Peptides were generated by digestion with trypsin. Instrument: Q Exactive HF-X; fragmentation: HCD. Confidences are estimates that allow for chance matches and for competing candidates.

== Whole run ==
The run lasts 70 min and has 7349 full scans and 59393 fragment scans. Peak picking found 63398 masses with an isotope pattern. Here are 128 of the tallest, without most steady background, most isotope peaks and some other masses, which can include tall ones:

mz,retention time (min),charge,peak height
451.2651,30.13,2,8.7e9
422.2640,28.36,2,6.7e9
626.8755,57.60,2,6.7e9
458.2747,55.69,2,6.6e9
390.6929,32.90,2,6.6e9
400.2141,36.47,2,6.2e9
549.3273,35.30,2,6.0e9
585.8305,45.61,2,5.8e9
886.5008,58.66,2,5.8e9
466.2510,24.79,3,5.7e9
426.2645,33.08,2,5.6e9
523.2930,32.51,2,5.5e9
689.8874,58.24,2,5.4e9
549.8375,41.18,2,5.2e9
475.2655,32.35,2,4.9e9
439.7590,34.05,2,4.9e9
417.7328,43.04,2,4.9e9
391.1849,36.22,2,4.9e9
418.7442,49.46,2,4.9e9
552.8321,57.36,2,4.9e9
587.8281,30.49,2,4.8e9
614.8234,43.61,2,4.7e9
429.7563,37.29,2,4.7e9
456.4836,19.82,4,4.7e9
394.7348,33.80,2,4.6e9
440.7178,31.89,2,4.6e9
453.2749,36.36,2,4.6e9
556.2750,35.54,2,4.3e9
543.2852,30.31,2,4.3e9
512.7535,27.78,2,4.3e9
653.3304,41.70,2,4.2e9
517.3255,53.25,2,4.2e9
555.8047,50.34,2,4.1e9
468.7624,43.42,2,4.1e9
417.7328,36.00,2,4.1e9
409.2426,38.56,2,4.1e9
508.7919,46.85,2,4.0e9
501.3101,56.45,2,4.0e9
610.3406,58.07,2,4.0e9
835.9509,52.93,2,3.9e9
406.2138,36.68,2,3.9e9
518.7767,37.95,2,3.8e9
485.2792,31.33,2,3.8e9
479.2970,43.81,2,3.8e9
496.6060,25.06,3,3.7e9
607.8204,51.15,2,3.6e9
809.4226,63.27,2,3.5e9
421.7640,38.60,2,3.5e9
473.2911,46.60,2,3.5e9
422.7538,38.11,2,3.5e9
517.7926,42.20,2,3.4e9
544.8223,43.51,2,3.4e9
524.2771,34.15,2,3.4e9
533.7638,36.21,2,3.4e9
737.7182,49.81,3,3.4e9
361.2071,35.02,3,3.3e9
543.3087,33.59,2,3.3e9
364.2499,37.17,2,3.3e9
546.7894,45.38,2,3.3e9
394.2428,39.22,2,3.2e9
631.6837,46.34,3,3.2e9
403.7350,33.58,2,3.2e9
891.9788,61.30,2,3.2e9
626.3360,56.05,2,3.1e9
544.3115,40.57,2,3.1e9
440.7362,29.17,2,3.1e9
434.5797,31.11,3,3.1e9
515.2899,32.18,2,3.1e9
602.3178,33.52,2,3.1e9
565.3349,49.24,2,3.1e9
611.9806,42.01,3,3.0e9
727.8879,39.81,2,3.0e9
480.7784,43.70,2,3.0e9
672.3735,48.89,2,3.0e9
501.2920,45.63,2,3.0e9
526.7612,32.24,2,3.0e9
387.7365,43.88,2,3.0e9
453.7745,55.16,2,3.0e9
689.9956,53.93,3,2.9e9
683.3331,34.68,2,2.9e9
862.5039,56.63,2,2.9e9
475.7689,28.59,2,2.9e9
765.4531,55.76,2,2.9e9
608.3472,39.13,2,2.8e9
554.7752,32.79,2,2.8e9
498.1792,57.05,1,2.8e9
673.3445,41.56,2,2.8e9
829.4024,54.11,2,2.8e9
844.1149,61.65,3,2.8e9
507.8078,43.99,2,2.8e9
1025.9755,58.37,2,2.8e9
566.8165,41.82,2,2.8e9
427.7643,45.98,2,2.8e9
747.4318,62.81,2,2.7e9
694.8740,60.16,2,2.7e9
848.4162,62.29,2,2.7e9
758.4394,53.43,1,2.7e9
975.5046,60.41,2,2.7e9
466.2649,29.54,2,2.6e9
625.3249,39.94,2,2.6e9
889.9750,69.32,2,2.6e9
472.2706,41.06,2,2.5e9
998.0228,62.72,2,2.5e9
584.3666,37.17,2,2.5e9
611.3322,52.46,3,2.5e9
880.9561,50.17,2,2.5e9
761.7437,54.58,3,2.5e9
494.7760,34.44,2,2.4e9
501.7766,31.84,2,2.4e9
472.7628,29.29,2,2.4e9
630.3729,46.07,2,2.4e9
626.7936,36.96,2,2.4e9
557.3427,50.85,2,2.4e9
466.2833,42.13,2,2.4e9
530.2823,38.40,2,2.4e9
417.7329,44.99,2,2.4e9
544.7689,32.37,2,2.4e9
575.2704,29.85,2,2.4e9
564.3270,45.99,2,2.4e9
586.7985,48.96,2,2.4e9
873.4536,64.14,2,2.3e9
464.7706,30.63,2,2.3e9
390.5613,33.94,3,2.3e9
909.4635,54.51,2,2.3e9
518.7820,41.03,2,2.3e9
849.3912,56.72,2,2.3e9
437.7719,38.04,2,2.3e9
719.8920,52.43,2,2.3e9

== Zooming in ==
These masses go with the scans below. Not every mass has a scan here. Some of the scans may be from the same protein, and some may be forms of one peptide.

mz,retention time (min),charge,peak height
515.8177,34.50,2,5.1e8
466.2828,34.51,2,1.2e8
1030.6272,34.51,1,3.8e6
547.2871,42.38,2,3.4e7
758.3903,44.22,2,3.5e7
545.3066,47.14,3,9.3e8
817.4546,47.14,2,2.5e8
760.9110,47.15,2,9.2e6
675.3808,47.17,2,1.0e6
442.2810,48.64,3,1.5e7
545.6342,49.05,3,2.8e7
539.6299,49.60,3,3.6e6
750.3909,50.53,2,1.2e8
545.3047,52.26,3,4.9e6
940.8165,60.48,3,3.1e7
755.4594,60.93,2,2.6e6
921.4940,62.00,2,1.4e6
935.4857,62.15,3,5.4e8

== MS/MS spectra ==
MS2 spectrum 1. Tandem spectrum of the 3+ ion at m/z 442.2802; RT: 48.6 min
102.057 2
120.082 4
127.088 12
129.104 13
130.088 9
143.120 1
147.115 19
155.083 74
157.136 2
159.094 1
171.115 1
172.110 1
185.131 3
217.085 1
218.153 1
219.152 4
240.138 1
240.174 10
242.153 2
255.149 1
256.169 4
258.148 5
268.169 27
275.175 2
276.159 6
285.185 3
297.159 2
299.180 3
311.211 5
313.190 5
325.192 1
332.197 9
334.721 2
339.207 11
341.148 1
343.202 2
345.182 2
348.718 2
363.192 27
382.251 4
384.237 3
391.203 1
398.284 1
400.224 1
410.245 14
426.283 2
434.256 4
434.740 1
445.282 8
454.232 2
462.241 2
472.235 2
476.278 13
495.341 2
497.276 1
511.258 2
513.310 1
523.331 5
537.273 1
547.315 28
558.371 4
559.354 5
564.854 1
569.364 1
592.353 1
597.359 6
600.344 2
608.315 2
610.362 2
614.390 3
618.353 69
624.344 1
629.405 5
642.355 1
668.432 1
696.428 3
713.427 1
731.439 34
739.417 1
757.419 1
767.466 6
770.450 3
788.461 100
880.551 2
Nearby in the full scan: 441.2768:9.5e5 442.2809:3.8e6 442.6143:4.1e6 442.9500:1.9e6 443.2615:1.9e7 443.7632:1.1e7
Ranked matches: {"PVRPFVAIIGGAK": "highly likely, 90%"}
Protein: Phosphoglycerate kinase (pgk, A0A9Q3SV66)
Labelled peaks: 147.115 is y1 | 129.104 is y1-H2O | 130.088 is y1-NH3 | 332.197 is y4 | 445.282 is y5 | 767.466 is b7 | 597.359 is b5 | 258.148 is y3-NH3 | 629.405 is y7 | 558.371 is y6 | 120.082 is imm(F) | 696.428 is b6 | 299.180 is b5(2+) | 614.390 is y12(2+) | 384.237 is b7(2+) | 348.718 is b6(2+) | 880.551 is b8 | 275.175 is y3 | 668.432 is a6 | 218.153 is y2 | 564.854 is y11(2+) | 569.364 is a5

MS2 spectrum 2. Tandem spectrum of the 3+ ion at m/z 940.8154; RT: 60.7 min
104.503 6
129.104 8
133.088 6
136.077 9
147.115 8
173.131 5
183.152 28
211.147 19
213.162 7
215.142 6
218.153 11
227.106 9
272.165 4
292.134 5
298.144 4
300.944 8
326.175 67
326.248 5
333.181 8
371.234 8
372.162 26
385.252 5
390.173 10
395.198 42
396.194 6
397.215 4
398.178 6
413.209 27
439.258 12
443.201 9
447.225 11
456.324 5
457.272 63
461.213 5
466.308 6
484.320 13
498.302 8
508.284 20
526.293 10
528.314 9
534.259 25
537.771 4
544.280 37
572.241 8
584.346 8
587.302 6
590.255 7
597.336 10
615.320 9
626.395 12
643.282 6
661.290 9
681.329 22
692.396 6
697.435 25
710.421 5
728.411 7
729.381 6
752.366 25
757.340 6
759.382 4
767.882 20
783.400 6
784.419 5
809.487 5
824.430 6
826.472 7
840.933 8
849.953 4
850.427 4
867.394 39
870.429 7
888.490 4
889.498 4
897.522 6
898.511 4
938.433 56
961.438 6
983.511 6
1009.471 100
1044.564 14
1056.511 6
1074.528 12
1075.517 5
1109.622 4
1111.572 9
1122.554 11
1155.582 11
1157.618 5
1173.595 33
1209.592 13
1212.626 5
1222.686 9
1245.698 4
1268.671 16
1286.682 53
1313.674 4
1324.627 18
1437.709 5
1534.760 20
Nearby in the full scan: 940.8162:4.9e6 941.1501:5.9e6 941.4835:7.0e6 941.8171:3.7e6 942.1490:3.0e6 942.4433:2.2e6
Ranked matches: {"ELM(ox)AEAGDKLVLPIDSIAADAFSNDAK": "almost certain, 99%"}
Protein: Phosphoglycerate kinase (pgk, A0A9Q3SV66)
Labelled peaks: 1009.471 is y10 | 326.175 is b3-CH4SO | 938.433 is y9 | 1286.682 is b12 | 867.394 is y8 | 1173.595 is b11 | 183.152 is int(LP-CO) | 413.209 is int(PIDS) | 372.162 is b3-H2O | 752.366 is y7 | 534.259 is y5 | 681.329 is y6 | 767.882 is y15(2+) | 1534.760 is y15 | 211.147 is int(LP) | 1324.627 is y13 | 1268.671 is b12-H2O | 1209.592 is y12 | 1074.528 is b10 | 439.258 is int(LPID) | 1155.582 is b11-H2O | 218.153 is y2 | 447.225 is y4 | 1122.554 is y11 | 597.336 is int(PIDSIA) | 526.293 is int(PIDSI) | 390.173 is b3 | 661.290 is b6 | 443.201 is b4-H2O | 1222.686 is b12-CH4SO | 129.104 is y1-H2O | 147.115 is y1 | 572.241 is b5-H2O | 840.933 is b16-H2O(2+) | 333.181 is y3 | 590.255 is b5 | 213.162 is int(LV) | 961.438 is b9 | 824.430 is y16(2+) | 643.282 is b6-H2O | 1056.511 is b10-H2O | 587.302 is b11(2+) | 215.142 is a2 | 461.213 is b4 | 1437.709 is y14 | 326.248 is int(LVL) | 849.953 is b16(2+) | 537.771 is b10(2+) | 272.165 is int(SIA) | 397.215 is b4-CH4SO

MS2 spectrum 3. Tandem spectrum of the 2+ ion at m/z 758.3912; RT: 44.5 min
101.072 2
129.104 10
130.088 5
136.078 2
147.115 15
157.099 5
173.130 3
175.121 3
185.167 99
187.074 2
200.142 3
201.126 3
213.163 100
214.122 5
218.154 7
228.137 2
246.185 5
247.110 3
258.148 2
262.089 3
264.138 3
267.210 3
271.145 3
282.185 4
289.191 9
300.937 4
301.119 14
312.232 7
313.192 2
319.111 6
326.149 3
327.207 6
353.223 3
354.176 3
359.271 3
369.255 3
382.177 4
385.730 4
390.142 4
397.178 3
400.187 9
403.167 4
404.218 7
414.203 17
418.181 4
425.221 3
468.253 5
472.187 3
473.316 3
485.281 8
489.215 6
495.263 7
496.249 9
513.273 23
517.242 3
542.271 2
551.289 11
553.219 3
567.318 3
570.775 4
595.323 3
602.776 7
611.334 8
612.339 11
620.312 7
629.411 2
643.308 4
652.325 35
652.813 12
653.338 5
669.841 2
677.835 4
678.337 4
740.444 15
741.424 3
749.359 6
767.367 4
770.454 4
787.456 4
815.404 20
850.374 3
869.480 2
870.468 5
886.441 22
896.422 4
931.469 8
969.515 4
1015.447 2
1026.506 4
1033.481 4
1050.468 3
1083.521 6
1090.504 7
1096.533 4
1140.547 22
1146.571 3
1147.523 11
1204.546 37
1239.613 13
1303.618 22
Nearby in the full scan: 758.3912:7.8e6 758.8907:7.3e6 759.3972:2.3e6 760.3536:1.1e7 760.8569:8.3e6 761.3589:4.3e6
Ranked matches: {"VIVGGGM(ox)AYTFDAAK": "almost certain, 99%"}
Protein: Phosphoglycerate kinase (pgk, A0A9Q3SV66)
Labelled peaks: 213.163 is b2 | 185.167 is a2 | 1204.546 is y12 | 1140.547 is y12-CH4SO | 1303.618 is y13 | 886.441 is y8 | 815.404 is y7 | 147.115 is y1 | 1239.613 is y13-CH4SO | 551.289 is y5 | 1147.523 is y11 | 129.104 is y1-H2O | 289.191 is y3 | 602.776 is y12(2+) | 404.218 is y4 | 312.232 is b3 | 1090.504 is y10 | 218.154 is y2 | 1083.521 is y11-CH4SO | 327.207 is int(IVGG) | 319.111 is int(GGGM(ox)) | 157.099 is int(VG) | 130.088 is y1-NH3 | 214.122 is int(VGG) | 1033.481 is y9 | 570.775 is y12-CH4SO(2+) | 1026.506 is y10-CH4SO | 643.308 is y13-H2O(2+) | 517.242 is y9(2+) | 271.145 is int(VGGG) | 201.126 is y2-NH3 | 200.142 is y2-H2O | 369.255 is b4 | 262.089 is int(GGM(ox)) | 187.074 is int(DA) | 136.078 is imm(Y)

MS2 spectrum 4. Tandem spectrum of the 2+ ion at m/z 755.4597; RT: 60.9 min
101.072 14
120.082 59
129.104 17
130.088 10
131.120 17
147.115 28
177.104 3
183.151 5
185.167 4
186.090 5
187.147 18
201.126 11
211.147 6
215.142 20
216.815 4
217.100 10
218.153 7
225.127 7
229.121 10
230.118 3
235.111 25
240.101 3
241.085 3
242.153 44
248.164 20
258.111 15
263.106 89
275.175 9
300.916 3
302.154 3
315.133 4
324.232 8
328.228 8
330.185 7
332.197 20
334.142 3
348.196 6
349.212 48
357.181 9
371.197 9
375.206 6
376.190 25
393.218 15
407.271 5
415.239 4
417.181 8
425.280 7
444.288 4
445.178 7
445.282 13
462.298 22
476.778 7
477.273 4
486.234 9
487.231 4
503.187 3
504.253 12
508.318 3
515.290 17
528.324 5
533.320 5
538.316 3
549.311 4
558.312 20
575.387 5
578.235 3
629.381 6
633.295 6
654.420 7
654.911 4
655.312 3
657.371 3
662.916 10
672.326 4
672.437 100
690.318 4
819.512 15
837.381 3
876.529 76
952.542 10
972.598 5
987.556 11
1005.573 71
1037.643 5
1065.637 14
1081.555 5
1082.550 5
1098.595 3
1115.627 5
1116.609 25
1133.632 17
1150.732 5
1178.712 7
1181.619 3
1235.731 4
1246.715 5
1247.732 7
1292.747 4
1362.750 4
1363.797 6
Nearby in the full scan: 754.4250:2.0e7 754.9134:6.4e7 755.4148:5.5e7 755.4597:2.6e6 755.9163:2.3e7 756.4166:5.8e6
Compared with scan 1, this peptide measures about 185.09 Da heavier. The peaks in common include scan 1's y1, y2, y3, y4 and y5. Shifted by that mass, divided by the ion's charge: scan 1's b7 to 952.542 (b9 here), b7(2+) to 476.778 (b9(2+) here), b8 to 1065.637 (b10 here).
Ranked matches: {"ANPVRPFVAIIGGAK": "almost certain, 99%"}
Protein: Phosphoglycerate kinase (pgk, A0A9Q3SV66)
Labelled peaks: 120.082 is imm(F) | 147.115 is y1 | 332.197 is y4 | 129.104 is y1-H2O | 1065.637 is b10 | 445.282 is y5 | 201.126 is y2-NH3 | 130.088 is y1-NH3 | 952.542 is b9 | 662.916 is y13(2+) | 275.175 is y3 | 476.778 is b9(2+) | 1178.712 is b11 | 218.153 is y2 | 1363.797 is b14 | 972.598 is y10 | 533.320 is b10(2+) | 1037.643 is a10 | 186.090 is b2 | 1235.731 is b12 | 538.316 is b5

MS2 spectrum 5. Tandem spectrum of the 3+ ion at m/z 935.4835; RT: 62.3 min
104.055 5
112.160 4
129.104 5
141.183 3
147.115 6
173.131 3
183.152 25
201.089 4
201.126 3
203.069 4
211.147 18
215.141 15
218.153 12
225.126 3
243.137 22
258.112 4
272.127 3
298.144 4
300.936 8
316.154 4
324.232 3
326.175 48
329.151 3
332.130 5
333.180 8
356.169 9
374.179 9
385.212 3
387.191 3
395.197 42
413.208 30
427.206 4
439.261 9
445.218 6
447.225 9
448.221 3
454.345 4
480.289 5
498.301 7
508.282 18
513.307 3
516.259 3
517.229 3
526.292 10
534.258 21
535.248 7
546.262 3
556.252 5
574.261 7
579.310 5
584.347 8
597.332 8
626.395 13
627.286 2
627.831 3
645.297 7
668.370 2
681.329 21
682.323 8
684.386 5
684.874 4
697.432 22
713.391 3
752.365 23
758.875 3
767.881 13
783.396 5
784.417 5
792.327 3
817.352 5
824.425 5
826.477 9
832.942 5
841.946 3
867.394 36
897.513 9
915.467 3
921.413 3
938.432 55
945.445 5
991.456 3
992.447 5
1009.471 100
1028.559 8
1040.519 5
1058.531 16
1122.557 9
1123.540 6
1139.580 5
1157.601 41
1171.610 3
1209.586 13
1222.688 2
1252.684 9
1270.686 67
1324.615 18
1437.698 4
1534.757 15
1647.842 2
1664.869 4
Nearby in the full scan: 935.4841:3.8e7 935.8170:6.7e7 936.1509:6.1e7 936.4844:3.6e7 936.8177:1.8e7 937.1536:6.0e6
Relative to scan 2, this peptide measures about 16.00 Da lighter. Recurring here: scan 2's y10, y11, y12, y13, y14, y15, y15(2+) and y16(2+). Moved by the same mass: scan 2's b3 to 374.179, b4 to 445.218, b5 to 574.261, b6 to 645.297, b9 to 945.445.
Ranked matches: {"ELMAEAGDKLVLPIDSIAADAFSNDAK": "almost certain, 99%"}
Protein: Phosphoglycerate kinase (pgk, A0A9Q3SV66)
Labelled peaks: 1009.471 is y10 | 1270.686 is b12 | 938.432 is y9 | 326.175 is int(PID) | 1157.601 is b11 | 867.394 is y8 | 413.208 is int(PIDS) | 183.152 is int(LP-CO) | 752.365 is y7 | 243.137 is b2 | 681.329 is y6 | 534.258 is y5 | 211.147 is int(LP) | 1324.615 is y13 | 1058.531 is b10 | 1534.757 is y15 | 215.141 is a2 | 767.881 is y15(2+) | 1209.586 is y12 | 218.153 is y2 | 526.292 is int(PIDSI) | 1122.557 is y11 | 374.179 is b3 | 356.169 is b3-H2O | 439.261 is int(LPID) | 447.225 is y4 | 1252.684 is b12-H2O | 597.332 is int(PIDSIA) | 333.180 is y3 | 574.261 is b5 | 645.297 is b6 | 445.218 is b4 | 147.115 is y1 | 1040.519 is b10-H2O | 129.104 is y1-H2O | 945.445 is b9 | 104.055 is imm(M) | 579.310 is b11(2+) | 556.252 is b5-H2O | 817.352 is b8 | 992.447 is y10-NH3 | 832.942 is b16-H2O(2+) | 1139.580 is b11-H2O | 824.425 is y16(2+) | 332.130 is int(MAE) | 201.089 is int(AE) | 1664.869 is b16-H2O | 316.154 is y3-NH3 | 1437.698 is y14 | 258.112 is int(EAG) | 427.206 is b4-H2O | 203.069 is int(DS) | 454.345 is int(KLVL) | 841.946 is b16(2+) | 758.875 is y15-H2O(2+) | 272.127 is int(AEA) | 225.126 is b2-H2O | 921.413 is y9-NH3 | 387.191 is int(DSIA) | 1171.610 is y23-H2O(2+) | 517.229 is y5-NH3 | 329.151 is int(AEAG) | 201.126 is y2-NH3 | 991.456 is y10-H2O | 324.232 is int(LPI) | 546.262 is a5 | 627.286 is b6-H2O | 1647.842 is y16

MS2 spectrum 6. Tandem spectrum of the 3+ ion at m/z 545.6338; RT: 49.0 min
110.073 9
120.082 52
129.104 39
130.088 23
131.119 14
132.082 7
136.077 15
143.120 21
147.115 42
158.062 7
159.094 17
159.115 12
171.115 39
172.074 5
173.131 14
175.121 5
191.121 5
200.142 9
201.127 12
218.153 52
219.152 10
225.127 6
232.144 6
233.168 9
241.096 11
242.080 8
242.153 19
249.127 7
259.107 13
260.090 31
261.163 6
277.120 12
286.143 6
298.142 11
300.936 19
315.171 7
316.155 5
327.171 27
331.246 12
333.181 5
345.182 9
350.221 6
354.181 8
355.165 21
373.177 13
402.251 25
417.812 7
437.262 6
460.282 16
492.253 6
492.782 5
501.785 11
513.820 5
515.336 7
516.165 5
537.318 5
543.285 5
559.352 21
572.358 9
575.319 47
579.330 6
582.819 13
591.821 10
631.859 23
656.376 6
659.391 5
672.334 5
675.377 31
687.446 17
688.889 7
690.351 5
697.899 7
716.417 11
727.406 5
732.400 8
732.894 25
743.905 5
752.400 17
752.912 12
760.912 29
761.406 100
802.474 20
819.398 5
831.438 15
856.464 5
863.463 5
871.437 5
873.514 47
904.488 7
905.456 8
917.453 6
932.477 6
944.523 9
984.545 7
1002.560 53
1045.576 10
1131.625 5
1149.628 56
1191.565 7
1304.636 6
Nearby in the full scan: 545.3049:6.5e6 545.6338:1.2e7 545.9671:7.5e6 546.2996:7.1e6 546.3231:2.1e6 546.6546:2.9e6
Ranked matches: {"IGN(deam)SLFEADKVELAK": "almost certain, 99%"}
Protein: Phosphoglycerate kinase (pgk, A0A9Q3SV66)
Labelled peaks: 761.406 is y14(2+) | 1149.628 is y10 | 1002.560 is y9 | 120.082 is imm(F) | 218.153 is y2 | 575.319 is y10(2+) | 873.514 is y8 | 147.115 is y1 | 129.104 is y1-H2O | 171.115 is b2 | 260.090 is int(GN(deam)S) | 675.377 is y12(2+) | 732.894 is y13(2+) | 130.088 is y1-NH3 | 631.859 is y11(2+) | 559.352 is y5 | 355.165 is b4-H2O | 143.120 is a2 | 802.474 is y7 | 687.446 is y6 | 752.400 is y14-H2O(2+) | 460.282 is y4 | 373.177 is b4 | 277.120 is int(FE) | 201.127 is y2-NH3 | 501.785 is y9(2+) | 298.142 is int(N(deam)SL-H2O) | 233.168 is int(LF-CO) | 345.182 is a4 | 200.142 is y2-H2O | 242.080 is int(GN(deam)S-H2O) | 249.127 is int(FE-CO) | 984.545 is y9-H2O | 315.171 is int(ADK) | 437.262 is y8(2+) | 286.143 is b3 | 261.163 is int(LF) | 492.782 is y9-H2O(2+) | 316.155 is int(N(deam)SL) | 1131.625 is y10-H2O

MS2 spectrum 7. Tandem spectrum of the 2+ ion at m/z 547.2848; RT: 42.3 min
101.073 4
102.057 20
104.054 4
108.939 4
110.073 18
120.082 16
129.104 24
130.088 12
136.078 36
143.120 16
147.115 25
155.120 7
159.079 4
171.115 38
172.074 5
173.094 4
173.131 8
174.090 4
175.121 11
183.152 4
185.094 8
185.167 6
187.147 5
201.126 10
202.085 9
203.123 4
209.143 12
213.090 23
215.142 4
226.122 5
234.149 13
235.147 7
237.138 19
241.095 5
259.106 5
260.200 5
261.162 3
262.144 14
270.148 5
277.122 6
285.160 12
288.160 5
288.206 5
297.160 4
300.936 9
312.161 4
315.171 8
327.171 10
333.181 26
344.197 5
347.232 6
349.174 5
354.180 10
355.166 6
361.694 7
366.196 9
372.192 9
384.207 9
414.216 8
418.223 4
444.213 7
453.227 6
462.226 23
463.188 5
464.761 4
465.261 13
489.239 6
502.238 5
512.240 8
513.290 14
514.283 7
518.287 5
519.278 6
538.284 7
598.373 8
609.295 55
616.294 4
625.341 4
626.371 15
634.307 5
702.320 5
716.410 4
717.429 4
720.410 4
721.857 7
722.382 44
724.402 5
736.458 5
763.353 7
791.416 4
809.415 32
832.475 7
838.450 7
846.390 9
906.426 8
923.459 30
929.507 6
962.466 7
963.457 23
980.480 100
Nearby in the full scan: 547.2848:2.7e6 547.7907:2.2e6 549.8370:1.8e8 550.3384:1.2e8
Ranked matches: {"IGNSLFEADK": "almost certain, 99%"}
Protein: Phosphoglycerate kinase (pgk, A0A9Q3SV66)
Labelled peaks: 980.480 is y9 | 609.295 is y5 | 722.382 is y6 | 171.115 is b2 | 809.415 is y7 | 923.459 is y8 | 333.181 is y3 | 147.115 is y1 | 129.104 is y1-H2O | 963.457 is y9-NH3 | 462.226 is y4 | 102.057 is imm(E) | 143.120 is a2 | 120.082 is imm(F) | 262.144 is y2 | 285.160 is b3 | 130.088 is y1-NH3 | 354.180 is b4-H2O | 201.126 is int(SL) | 372.192 is b4 | 202.085 is int(NS) | 315.171 is y3-H2O | 173.131 is int(SL-CO) | 906.426 is y8-NH3 | 962.466 is y9-H2O | 444.213 is y4-H2O | 538.284 is prec-H2O(2+) | 361.694 is y6(2+) | 355.166 is b4-NH3 | 277.122 is int(FE) | 453.227 is y8-H2O(2+) | 344.197 is a4 | 463.188 is int(FEAD) | 241.095 is int(GNS-H2O) | 259.106 is int(GNS) | 172.074 is int(GN) | 174.090 is int(NS-CO) | 261.162 is int(LF)

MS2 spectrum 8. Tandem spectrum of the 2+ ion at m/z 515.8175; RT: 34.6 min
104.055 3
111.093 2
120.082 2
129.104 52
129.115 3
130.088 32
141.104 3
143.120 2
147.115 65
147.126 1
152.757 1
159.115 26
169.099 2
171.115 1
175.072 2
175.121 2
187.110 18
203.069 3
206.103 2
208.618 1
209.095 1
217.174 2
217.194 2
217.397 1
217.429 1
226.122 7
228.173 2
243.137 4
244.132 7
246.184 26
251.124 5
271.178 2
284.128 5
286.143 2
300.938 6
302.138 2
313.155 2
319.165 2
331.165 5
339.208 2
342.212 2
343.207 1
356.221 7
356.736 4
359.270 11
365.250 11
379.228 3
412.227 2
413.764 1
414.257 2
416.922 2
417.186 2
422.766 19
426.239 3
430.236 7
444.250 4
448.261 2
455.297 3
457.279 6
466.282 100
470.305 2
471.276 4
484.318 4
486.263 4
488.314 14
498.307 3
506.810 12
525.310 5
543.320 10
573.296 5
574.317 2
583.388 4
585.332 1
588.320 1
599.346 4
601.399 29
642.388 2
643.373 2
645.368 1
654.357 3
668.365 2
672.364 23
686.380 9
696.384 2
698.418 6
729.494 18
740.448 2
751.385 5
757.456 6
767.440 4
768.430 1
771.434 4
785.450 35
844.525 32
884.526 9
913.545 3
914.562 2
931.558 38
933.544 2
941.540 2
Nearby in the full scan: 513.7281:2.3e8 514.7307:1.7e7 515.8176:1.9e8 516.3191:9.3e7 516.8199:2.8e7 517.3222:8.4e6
Ranked matches: {"VSDKIEIVK": "almost certain, 99%"}
Protein: Phosphoglycerate kinase (pgk, A0A9Q3SV66)
Labelled peaks: 466.282 is y8(2+) | 147.115 is y1 | 129.104 is y1-H2O | 931.558 is y8 | 785.450 is b7 | 844.525 is y7 | 130.088 is y1-NH3 | 601.399 is y5 | 159.115 is a2 | 246.184 is y2 | 672.364 is b6 | 422.766 is y7(2+) | 187.110 is b2 | 729.494 is y6 | 488.314 is y4 | 506.810 is prec-H2O(2+) | 365.250 is y6(2+) | 359.270 is y3 | 543.320 is b5 | 884.526 is b8 | 244.132 is int(DK) | 356.221 is int(IEI) | 430.236 is b4 | 457.279 is y8-H2O(2+) | 757.456 is a7 | 331.165 is int(SDK) | 525.310 is b5-H2O | 284.128 is b3-H2O | 583.388 is y5-H2O | 767.440 is b7-H2O | 243.137 is int(IE) | 356.736 is y6-NH3(2+) | 444.250 is int(SDKI) | 484.318 is int(KIEI) | 486.263 is int(DKIE) | 913.545 is y8-H2O | 654.357 is b6-H2O | 203.069 is int(SD) | 228.173 is y2-H2O | 169.099 is b2-H2O | 313.155 is int(SDK-H2O) | 470.305 is y4-H2O | 302.138 is b3 | 175.072 is int(SD-CO) | 412.227 is b4-H2O | 768.430 is b7-NH3 | 413.764 is y7-H2O(2+)

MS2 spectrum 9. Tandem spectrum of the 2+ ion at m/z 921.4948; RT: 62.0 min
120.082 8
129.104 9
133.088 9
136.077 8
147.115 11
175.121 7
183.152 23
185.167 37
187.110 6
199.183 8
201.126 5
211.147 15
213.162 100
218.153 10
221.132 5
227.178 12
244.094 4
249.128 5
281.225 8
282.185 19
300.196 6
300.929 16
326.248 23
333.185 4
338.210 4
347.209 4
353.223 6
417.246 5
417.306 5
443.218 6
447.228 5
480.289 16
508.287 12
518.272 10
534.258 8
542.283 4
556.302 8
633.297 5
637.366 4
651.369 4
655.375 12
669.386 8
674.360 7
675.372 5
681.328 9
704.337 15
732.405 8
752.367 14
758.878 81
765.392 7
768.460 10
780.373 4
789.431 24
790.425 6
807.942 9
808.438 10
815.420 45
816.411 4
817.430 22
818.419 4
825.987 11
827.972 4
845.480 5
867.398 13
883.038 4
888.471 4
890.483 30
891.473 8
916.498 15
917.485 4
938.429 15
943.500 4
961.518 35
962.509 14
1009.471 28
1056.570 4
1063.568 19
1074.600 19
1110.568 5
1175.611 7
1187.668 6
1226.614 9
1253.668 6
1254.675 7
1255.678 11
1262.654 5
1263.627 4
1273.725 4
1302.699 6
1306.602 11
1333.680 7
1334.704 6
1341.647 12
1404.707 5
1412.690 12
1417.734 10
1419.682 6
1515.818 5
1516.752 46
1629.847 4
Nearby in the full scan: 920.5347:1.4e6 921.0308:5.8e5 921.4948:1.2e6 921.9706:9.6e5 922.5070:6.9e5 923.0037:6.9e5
Ranked matches: {"LVLPID(-h2o)SLAADAFSNDAK": "less likely, 35%", "LVLPID(-h2o)SIAADAFSNDAK": "less likely, 35%", "LVLPIDS(-h2o)LAADAFSNDAK": "less likely, 20%"}
Protein: Phosphoglycerate kinase (pgk, A0A9Q3SV66)
Labelled peaks (top candidate): 213.162 is b2 | 758.878 is y15(2+) | 1516.752 is y15 | 815.420 is y16(2+) | 185.167 is a2 | 1009.471 is y10 | 326.248 is b3 | 938.429 is y9 | 752.367 is y7 | 867.398 is y8 | 508.287 is int(PID(-h2o)SL) | 147.115 is y1 | 1306.602 is y13 | 218.153 is y2 | 129.104 is y1-H2O | 681.328 is y6 | 534.258 is y5 | 120.082 is imm(F) | 1419.682 is y14 | 201.126 is y2-NH3 | 447.228 is y4 | 1629.847 is y16

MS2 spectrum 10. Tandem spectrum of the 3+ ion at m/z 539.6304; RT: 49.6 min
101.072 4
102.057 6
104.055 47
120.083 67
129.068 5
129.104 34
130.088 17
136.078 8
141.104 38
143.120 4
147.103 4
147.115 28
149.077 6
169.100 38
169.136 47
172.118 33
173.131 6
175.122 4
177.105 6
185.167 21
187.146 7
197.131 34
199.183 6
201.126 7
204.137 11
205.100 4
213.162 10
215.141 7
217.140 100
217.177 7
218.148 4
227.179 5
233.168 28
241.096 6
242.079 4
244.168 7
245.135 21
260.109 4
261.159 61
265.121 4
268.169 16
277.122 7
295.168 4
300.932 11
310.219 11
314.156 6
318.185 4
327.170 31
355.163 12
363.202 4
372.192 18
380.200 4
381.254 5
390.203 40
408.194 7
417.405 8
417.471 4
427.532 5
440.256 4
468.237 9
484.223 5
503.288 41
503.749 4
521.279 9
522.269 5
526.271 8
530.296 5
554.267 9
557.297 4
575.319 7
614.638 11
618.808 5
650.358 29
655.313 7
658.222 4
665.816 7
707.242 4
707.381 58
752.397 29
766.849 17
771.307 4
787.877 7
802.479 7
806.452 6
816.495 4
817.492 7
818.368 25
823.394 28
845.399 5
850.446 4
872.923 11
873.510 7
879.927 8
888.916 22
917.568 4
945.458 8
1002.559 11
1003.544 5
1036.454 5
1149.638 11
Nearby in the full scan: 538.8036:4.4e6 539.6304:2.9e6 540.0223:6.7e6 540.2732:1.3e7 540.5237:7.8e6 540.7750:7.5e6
Compared with scan 6, this peptide measures about 18.01 Da lighter. Recurring here: scan 6's y1, y2, y7, y8, y9, y10 and y10(2+). Moved by the same mass, divided by the ion's charge: scan 6's b4 to 355.163, y14(2+) to 752.397.
Ranked matches: {"IGN(-nh3)SLFEADKVELAK": "more likely than not, 65%"}
Protein: Phosphoglycerate kinase (pgk, A0A9Q3SV66), if the peptide is right
Labelled peaks: 120.083 is imm(F) | 129.104 is y1-H2O | 327.170 is a4 | 752.397 is y14(2+) | 147.115 is y1 | 130.088 is y1-NH3 | 355.163 is b4 | 1149.638 is y10 | 1002.559 is y9 | 201.126 is y2-NH3 | 802.479 is y7 | 873.510 is y8 | 575.319 is y10(2+) | 102.057 is imm(E) | 143.120 is a2 | 218.148 is y2

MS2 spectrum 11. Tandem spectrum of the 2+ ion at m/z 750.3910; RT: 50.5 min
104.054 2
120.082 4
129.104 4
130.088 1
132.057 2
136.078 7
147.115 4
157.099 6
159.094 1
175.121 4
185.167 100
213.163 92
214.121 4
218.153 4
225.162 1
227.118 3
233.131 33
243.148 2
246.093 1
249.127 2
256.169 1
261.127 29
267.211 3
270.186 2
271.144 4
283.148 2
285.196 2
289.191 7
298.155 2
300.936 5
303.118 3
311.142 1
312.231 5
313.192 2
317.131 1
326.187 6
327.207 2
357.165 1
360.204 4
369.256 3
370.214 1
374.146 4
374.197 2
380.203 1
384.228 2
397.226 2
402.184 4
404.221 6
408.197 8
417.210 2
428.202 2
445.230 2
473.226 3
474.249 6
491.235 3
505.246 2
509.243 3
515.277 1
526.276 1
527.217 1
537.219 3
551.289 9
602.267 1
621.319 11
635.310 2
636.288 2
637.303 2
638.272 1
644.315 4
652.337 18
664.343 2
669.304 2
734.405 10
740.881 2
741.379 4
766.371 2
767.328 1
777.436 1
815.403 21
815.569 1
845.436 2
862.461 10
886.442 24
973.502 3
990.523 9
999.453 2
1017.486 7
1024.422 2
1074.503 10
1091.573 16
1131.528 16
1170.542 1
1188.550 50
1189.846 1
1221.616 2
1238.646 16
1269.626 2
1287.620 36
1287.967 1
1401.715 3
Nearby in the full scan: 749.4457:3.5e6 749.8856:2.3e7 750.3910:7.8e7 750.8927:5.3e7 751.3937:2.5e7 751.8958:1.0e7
Against scan 3, this peptide measures about 16.00 Da lighter. Shared peaks include scan 3's b4, y1, y2, y3, y4, y5, y7 and y8. Moved by the same mass, divided by the ion's charge: that scan's y9 to 1017.486, y9(2+) to 509.243, y10 to 1074.503, y11 to 1131.528, y12 to 1188.550.
Ranked matches: {"VIVGGGMAYTFDAAK": "almost certain, 99%"}
Protein: Phosphoglycerate kinase (pgk, A0A9Q3SV66)
Labelled peaks: 185.167 is a2 | 213.163 is b2 | 1188.550 is y12 | 1287.620 is y13 | 886.442 is y8 | 815.403 is y7 | 652.337 is y6 | 1131.528 is y11 | 1074.503 is y10 | 551.289 is y5 | 1017.486 is y9 | 136.078 is imm(Y) | 289.191 is y3 | 404.221 is y4 | 157.099 is int(VG) | 312.231 is b3 | 214.121 is int(VGG) | 120.082 is imm(F) | 147.115 is y1 | 644.315 is y13(2+) | 218.153 is y2 | 129.104 is y1-H2O | 271.144 is int(VGGG) | 741.379 is prec-H2O(2+) | 303.118 is int(GGGM) | 509.243 is y9(2+) | 369.256 is b4 | 327.207 is int(IVGG) | 104.054 is imm(M) | 635.310 is y6-NH3 | 270.186 is int(IVG) | 249.127 is int(TF) | 130.088 is y1-NH3 | 1170.542 is y12-H2O | 317.131 is int(GGMA) | 246.093 is int(GGM) | 527.217 is int(YTFD)

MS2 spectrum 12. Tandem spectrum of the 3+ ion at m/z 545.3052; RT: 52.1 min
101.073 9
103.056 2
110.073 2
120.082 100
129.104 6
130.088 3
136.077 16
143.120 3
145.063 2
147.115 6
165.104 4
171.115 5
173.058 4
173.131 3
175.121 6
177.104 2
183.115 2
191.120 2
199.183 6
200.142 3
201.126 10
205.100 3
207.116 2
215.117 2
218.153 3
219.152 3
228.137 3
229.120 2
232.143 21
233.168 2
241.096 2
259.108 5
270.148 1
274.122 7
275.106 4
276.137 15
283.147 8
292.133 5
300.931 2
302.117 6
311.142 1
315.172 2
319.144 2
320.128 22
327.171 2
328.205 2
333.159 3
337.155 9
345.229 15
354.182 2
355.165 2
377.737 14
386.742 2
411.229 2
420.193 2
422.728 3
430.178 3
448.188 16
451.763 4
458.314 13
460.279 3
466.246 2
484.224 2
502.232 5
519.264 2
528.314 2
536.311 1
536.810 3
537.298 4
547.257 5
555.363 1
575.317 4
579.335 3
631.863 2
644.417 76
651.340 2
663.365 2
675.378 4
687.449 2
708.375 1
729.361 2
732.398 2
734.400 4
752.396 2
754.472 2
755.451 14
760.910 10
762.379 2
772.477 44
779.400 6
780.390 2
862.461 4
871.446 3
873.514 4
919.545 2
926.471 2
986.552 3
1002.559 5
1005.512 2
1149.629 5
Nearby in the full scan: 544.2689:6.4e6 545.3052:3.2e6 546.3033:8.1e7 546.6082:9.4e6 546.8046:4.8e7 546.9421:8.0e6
Relative to scan 6, this peptide measures about 0.99 Da lighter. Recurring here: scan 6's y4, y6, y8, y9, y10, y10(2+), y11(2+) and y12(2+). Shifted by that mass, divided by the ion's charge: that scan's y13(2+) to 732.398, y14(2+) to 760.910.
Ranked matches: {"IGNSLFEADKVELAK": "almost certain, 99%"}
Protein: Phosphoglycerate kinase (pgk, A0A9Q3SV66)
Labelled peaks: 120.082 is imm(F) | 760.910 is y14(2+) | 201.126 is y2-NH3 | 129.104 is y1-H2O | 147.115 is y1 | 171.115 is b2 | 1149.629 is y10 | 259.108 is int(GNS) | 1002.559 is y9 | 575.317 is y10(2+) | 675.378 is y12(2+) | 873.514 is y8 | 200.142 is y2-H2O | 460.279 is y4 | 130.088 is y1-NH3 | 218.153 is y2 | 143.120 is a2 | 631.863 is y11(2+) | 315.172 is int(NSL) | 752.396 is y14-NH3(2+) | 355.165 is b4-NH3 | 241.096 is int(GNS-H2O) | 732.398 is y13(2+) | 687.449 is y6 | 354.182 is b4-H2O
Likely co-fragmented peptide: DGFQVSLIGR, charge 2, m/z 546.30; its peaks: 173.058 is b2 | 175.121 is y1 | 232.143 is y2 | 320.128 is b3 | 345.229 is y3 | 448.188 is b4 | 458.314 is y4 | 547.257 is b5 | 644.417 is y6 | 772.477 is y7 | 919.545 is y8

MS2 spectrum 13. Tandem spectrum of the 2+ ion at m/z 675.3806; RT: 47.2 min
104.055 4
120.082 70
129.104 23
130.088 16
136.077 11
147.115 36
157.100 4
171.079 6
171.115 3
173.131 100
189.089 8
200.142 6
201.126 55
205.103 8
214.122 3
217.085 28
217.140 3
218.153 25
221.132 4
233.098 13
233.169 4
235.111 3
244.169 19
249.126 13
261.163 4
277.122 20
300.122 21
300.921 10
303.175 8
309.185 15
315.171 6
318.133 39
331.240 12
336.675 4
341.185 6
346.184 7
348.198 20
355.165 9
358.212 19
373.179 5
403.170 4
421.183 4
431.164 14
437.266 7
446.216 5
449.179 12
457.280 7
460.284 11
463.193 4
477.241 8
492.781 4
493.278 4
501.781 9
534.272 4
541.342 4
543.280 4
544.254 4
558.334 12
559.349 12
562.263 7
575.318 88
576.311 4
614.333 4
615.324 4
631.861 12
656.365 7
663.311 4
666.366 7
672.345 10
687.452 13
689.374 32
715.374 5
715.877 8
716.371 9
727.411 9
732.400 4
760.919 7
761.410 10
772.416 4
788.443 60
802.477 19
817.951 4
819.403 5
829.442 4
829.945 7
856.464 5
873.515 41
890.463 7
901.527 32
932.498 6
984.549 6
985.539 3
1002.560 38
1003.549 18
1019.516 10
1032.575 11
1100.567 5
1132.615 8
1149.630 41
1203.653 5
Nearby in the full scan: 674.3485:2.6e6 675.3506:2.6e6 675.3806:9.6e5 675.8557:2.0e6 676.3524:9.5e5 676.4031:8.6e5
Compared with scan 12, the neutral mass is about 284.15 Da lighter. Recurring here: scan 12's y2, y4, y6, y8, y9, y10, y10(2+) and y11(2+).
Ranked matches: {"SLFEADKVELAK": "almost certain, 99%"}
Protein: Phosphoglycerate kinase (pgk, A0A9Q3SV66)
Labelled peaks: 173.131 is a2 | 575.318 is y10(2+) | 120.082 is imm(F) | 201.126 is b2 | 1149.630 is y10 | 873.515 is y8 | 1002.560 is y9 | 147.115 is y1 | 218.153 is y2 | 129.104 is y1-H2O | 277.122 is int(FE) | 348.198 is b3 | 802.477 is y7 | 130.088 is y1-NH3 | 687.452 is y6 | 249.126 is int(FE-CO) | 331.240 is y3 | 559.349 is y5 | 631.861 is y11(2+) | 460.284 is y4 | 1019.516 is b9 | 501.781 is y9(2+) | 477.241 is b4 | 666.366 is prec-H2O(2+) | 437.266 is y8(2+) | 200.142 is y2-H2O | 315.171 is int(ADK) | 984.549 is y9-H2O | 493.278 is y9-H2O(2+) 13C | 261.163 is int(LF) | 492.781 is y9-H2O(2+) | 663.311 is b6 | 233.169 is int(LF-CO) | 541.342 is y5-H2O | 985.539 is y9-NH3

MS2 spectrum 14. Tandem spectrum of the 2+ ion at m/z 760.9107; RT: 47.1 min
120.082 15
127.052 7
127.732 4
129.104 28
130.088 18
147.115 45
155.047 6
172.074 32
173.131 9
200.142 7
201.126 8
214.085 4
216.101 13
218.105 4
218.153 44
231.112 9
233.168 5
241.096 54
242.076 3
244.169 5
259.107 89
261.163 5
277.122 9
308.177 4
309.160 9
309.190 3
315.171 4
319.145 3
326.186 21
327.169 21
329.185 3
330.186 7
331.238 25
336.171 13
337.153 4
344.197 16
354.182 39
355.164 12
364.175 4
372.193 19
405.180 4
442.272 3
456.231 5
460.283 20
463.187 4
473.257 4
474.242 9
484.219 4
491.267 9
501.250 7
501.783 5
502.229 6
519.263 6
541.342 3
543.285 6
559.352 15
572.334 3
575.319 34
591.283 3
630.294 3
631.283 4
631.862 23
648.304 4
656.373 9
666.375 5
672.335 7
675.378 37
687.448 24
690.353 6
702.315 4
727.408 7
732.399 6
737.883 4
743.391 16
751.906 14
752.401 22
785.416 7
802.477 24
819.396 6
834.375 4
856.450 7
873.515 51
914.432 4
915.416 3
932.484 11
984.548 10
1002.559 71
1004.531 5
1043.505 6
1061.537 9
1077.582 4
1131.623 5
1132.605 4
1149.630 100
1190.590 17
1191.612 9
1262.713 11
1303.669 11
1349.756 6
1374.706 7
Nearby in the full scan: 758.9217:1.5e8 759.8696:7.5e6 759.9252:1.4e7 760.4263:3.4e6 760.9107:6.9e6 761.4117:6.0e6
Relative to scan 12, the neutral mass is about 113.09 Da lighter. The peaks in common include scan 12's y6, y8, y9, y10, y10(2+), y11(2+), y12(2+) and y13(2+).
Ranked matches: {"GNSLFEADKVELAK": "almost certain, 99%"}
Protein: Phosphoglycerate kinase (pgk, A0A9Q3SV66)
Labelled peaks: 1149.630 is y10 | 259.107 is b3 | 1002.559 is y9 | 241.096 is b3-H2O | 873.515 is y8 | 147.115 is y1 | 218.153 is y2 | 354.182 is b4-H2O | 675.378 is y12(2+) | 575.319 is y10(2+) | 172.074 is b2 | 129.104 is y1-H2O | 331.238 is y3 | 687.448 is y6 | 802.477 is y7 | 631.862 is y11(2+) | 752.401 is prec-NH3(2+) | 460.283 is y4 | 372.193 is b4 | 130.088 is y1-NH3 | 1190.590 is b11 | 344.197 is a4 | 120.082 is imm(F) | 559.352 is y5 | 751.906 is prec-H2O(2+) | 355.164 is b4-NH3 | 1262.713 is y11 | 1303.669 is b12 | 984.548 is y9-H2O | 491.267 is a5 | 1061.537 is b10 | 277.122 is int(FE) | 231.112 is a3 | 201.126 is y2-NH3 | 200.142 is y2-H2O | 1374.706 is b13 | 501.250 is b5-H2O | 1349.756 is y12 | 155.047 is b2-NH3 | 519.263 is b5 | 732.399 is y13(2+) | 233.168 is int(LF-CO) | 501.783 is y9(2+) | 1131.623 is y10-H2O | 261.163 is int(LF) | 666.375 is y12-H2O(2+) | 631.283 is b6-NH3 | 1132.605 is y10-NH3 | 315.171 is int(NSL) | 648.304 is b6 | 834.375 is b8 | 702.315 is b7-NH3 | 463.187 is int(FEAD) | 442.272 is y4-H2O | 630.294 is b6-H2O | 541.342 is y5-H2O

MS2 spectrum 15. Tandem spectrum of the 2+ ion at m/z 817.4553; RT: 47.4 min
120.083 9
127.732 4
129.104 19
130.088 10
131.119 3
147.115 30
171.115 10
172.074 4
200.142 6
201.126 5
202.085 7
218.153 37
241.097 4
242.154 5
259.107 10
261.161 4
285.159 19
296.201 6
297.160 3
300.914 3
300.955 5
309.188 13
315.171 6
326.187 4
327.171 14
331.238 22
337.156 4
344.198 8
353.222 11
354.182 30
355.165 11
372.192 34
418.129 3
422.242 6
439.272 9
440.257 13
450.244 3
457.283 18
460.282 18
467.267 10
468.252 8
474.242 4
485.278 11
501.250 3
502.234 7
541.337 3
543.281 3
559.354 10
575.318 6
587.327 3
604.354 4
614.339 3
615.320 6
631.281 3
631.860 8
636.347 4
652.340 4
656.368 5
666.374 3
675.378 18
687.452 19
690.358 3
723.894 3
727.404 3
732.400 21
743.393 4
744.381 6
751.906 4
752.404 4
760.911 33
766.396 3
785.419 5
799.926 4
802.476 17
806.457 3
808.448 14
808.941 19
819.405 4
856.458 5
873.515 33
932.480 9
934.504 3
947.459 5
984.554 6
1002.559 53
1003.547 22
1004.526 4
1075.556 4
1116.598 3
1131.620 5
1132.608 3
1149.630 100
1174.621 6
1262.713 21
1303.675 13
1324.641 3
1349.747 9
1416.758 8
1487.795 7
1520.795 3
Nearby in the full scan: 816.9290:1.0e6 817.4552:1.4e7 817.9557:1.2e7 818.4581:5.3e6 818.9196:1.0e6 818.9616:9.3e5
Same neutral mass as scan 12, in a different charge state, but 5 min earlier. The peaks in common include scan 12's y8, y9, y10, y10(2+), y11(2+), y12(2+), y13(2+) and y14(2+).
Ranked matches: {"IGNSLFEADKVELAK": "almost certain, 99%"}
Protein: Phosphoglycerate kinase (pgk, A0A9Q3SV66)
Labelled peaks: 1149.630 is y10 | 1002.559 is y9 | 218.153 is y2 | 372.192 is b4 | 873.515 is y8 | 760.911 is y14(2+) | 354.182 is b4-H2O | 147.115 is y1 | 331.238 is y3 | 1262.713 is y11 | 732.400 is y13(2+) | 285.159 is b3 | 129.104 is y1-H2O | 808.941 is prec-NH3(2+) | 687.452 is y6 | 460.282 is y4 | 675.378 is y12(2+) | 457.283 is a5 | 802.476 is y7 | 808.448 is prec-H2O(2+) | 1303.675 is b12 | 355.165 is b4-NH3 | 485.278 is b5 | 130.088 is y1-NH3 | 259.107 is int(GNS) | 467.267 is b5-H2O | 171.115 is b2 | 559.354 is y5 | 120.083 is imm(F) | 1349.747 is y12 | 468.252 is b5-NH3 | 344.198 is a4 | 631.860 is y11(2+) | 1416.758 is b13 | 202.085 is int(NS) | 1487.795 is b14 | 615.320 is b6-NH3 | 575.318 is y10(2+) | 984.554 is y9-H2O | 200.142 is y2-H2O | 1174.621 is b11 | 315.171 is int(NSL) | 201.126 is y2-NH3 | 947.459 is b9 | 1131.620 is y10-H2O | 241.097 is int(GNS-H2O) | 752.404 is y14-NH3(2+) | 751.906 is y14-H2O(2+) | 1075.556 is b10 | 652.340 is b12(2+) | 261.161 is int(LF) | 172.074 is int(GN) | 541.337 is y5-H2O | 614.339 is b6-H2O | 297.160 is int(NSL-H2O) | 1132.608 is y10-NH3 | 666.374 is y12-H2O(2+)

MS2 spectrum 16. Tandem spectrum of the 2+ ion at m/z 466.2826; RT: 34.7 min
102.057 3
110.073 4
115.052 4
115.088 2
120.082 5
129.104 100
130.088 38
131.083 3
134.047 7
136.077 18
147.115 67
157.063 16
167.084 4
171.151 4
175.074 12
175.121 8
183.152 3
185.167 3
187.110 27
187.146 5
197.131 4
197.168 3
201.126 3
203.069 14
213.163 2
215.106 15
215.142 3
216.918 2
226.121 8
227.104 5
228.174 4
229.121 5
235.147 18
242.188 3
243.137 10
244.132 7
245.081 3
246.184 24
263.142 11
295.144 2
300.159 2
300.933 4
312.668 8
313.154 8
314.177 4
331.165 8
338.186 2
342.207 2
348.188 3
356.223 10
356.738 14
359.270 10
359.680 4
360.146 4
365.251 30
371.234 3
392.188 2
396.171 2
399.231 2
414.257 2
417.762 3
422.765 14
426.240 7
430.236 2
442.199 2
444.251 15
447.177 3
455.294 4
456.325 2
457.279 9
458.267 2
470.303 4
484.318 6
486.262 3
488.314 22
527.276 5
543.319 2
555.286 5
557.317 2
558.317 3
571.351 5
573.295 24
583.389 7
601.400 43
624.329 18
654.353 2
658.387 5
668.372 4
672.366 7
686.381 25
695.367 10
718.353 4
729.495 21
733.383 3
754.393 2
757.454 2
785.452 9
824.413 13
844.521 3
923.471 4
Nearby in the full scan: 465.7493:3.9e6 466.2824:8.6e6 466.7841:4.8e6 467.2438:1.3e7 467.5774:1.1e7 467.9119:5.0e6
Compared with scan 8, the neutral mass is about 99.07 Da lighter. The two peak together, so the shorter may have broken off the longer in the ion source. The peaks in common include scan 8's y2, y3, y4, y5, y6, y6(2+), y7 and y7(2+). Shifted by that mass: that scan's b3 to 203.069 (b2 here), b4 to 331.165 (b3 here), b5 to 444.251 (b4 here), b6 to 573.295 (b5 here), b7 to 686.381 (b6 here).
Ranked matches: {"SDKIEIVK": "almost certain, 99%"}
Protein: Phosphoglycerate kinase (pgk, A0A9Q3SV66)
Labelled peaks: 129.104 is y1-H2O | 147.115 is y1 | 601.400 is y5 | 130.088 is y1-NH3 | 365.251 is y6(2+) | 686.381 is b6 | 246.184 is y2 | 573.295 is b5 | 488.314 is y4 | 729.495 is y6 | 444.251 is b4 | 422.765 is y7(2+) | 203.069 is b2 | 356.738 is y6-NH3(2+) | 175.074 is a2 | 243.137 is int(IE) | 356.223 is int(IEI) | 359.270 is y3 | 457.279 is prec-H2O(2+) | 785.452 is b7 | 331.165 is b3 | 313.154 is b3-H2O | 244.132 is int(DK) | 426.240 is b4-H2O | 583.389 is y5-H2O | 484.318 is int(KIEI) | 658.387 is a6 | 555.286 is b5-H2O | 228.174 is y2-H2O | 470.303 is y4-H2O | 668.372 is b6-H2O | 455.294 is int(IEIV) | 185.167 is int(IV-CO) | 242.188 is int(KI) | 215.142 is int(IE-CO) | 486.262 is int(DKIE) | 371.234 is int(KIE) | 102.057 is imm(E) | 844.521 is y7 | 213.163 is int(IV) | 342.207 is int(EIV) | 757.454 is a7

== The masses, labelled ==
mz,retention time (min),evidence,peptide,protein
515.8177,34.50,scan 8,VSDKIEIVK,pgk
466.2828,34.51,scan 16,SDKIEIVK,pgk
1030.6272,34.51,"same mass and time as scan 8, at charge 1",VSDKIEIVK,pgk
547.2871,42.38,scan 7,IGNSLFEADK,pgk
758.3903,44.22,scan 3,VIVGGGM(ox)AYTFDAAK,pgk
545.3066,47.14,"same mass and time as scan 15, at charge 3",IGNSLFEADKVELAK,pgk
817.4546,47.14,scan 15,IGNSLFEADKVELAK,pgk
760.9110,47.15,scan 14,GNSLFEADKVELAK,pgk
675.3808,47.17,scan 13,SLFEADKVELAK,pgk
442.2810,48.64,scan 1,PVRPFVAIIGGAK,pgk
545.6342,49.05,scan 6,IGN(deam)SLFEADKVELAK,pgk
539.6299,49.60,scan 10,IGN(-nh3)SLFEADKVELAK (uncertain),"pgk, if the peptide is right"
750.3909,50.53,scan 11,VIVGGGMAYTFDAAK,pgk
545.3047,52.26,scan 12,IGNSLFEADKVELAK,pgk
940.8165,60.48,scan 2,ELM(ox)AEAGDKLVLPIDSIAADAFSNDAK,pgk
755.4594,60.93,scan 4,ANPVRPFVAIIGGAK,pgk
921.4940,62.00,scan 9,LVLPID(-h2o)SLAADAFSNDAK (site uncertain),pgk
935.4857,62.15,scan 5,ELMAEAGDKLVLPIDSIAADAFSNDAK,pgk

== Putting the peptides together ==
- Scans 1, 2, 3, 4, 5, 6, 7, 8, 9, 11, 12, 13, 14, 15 and 16: 11 peptides of Phosphoglycerate kinase (pgk, A0A9Q3SV66). These scans cover residues 194-217, 226-240 and 244-285 of its 405 residues. Scan 10 may belong here too.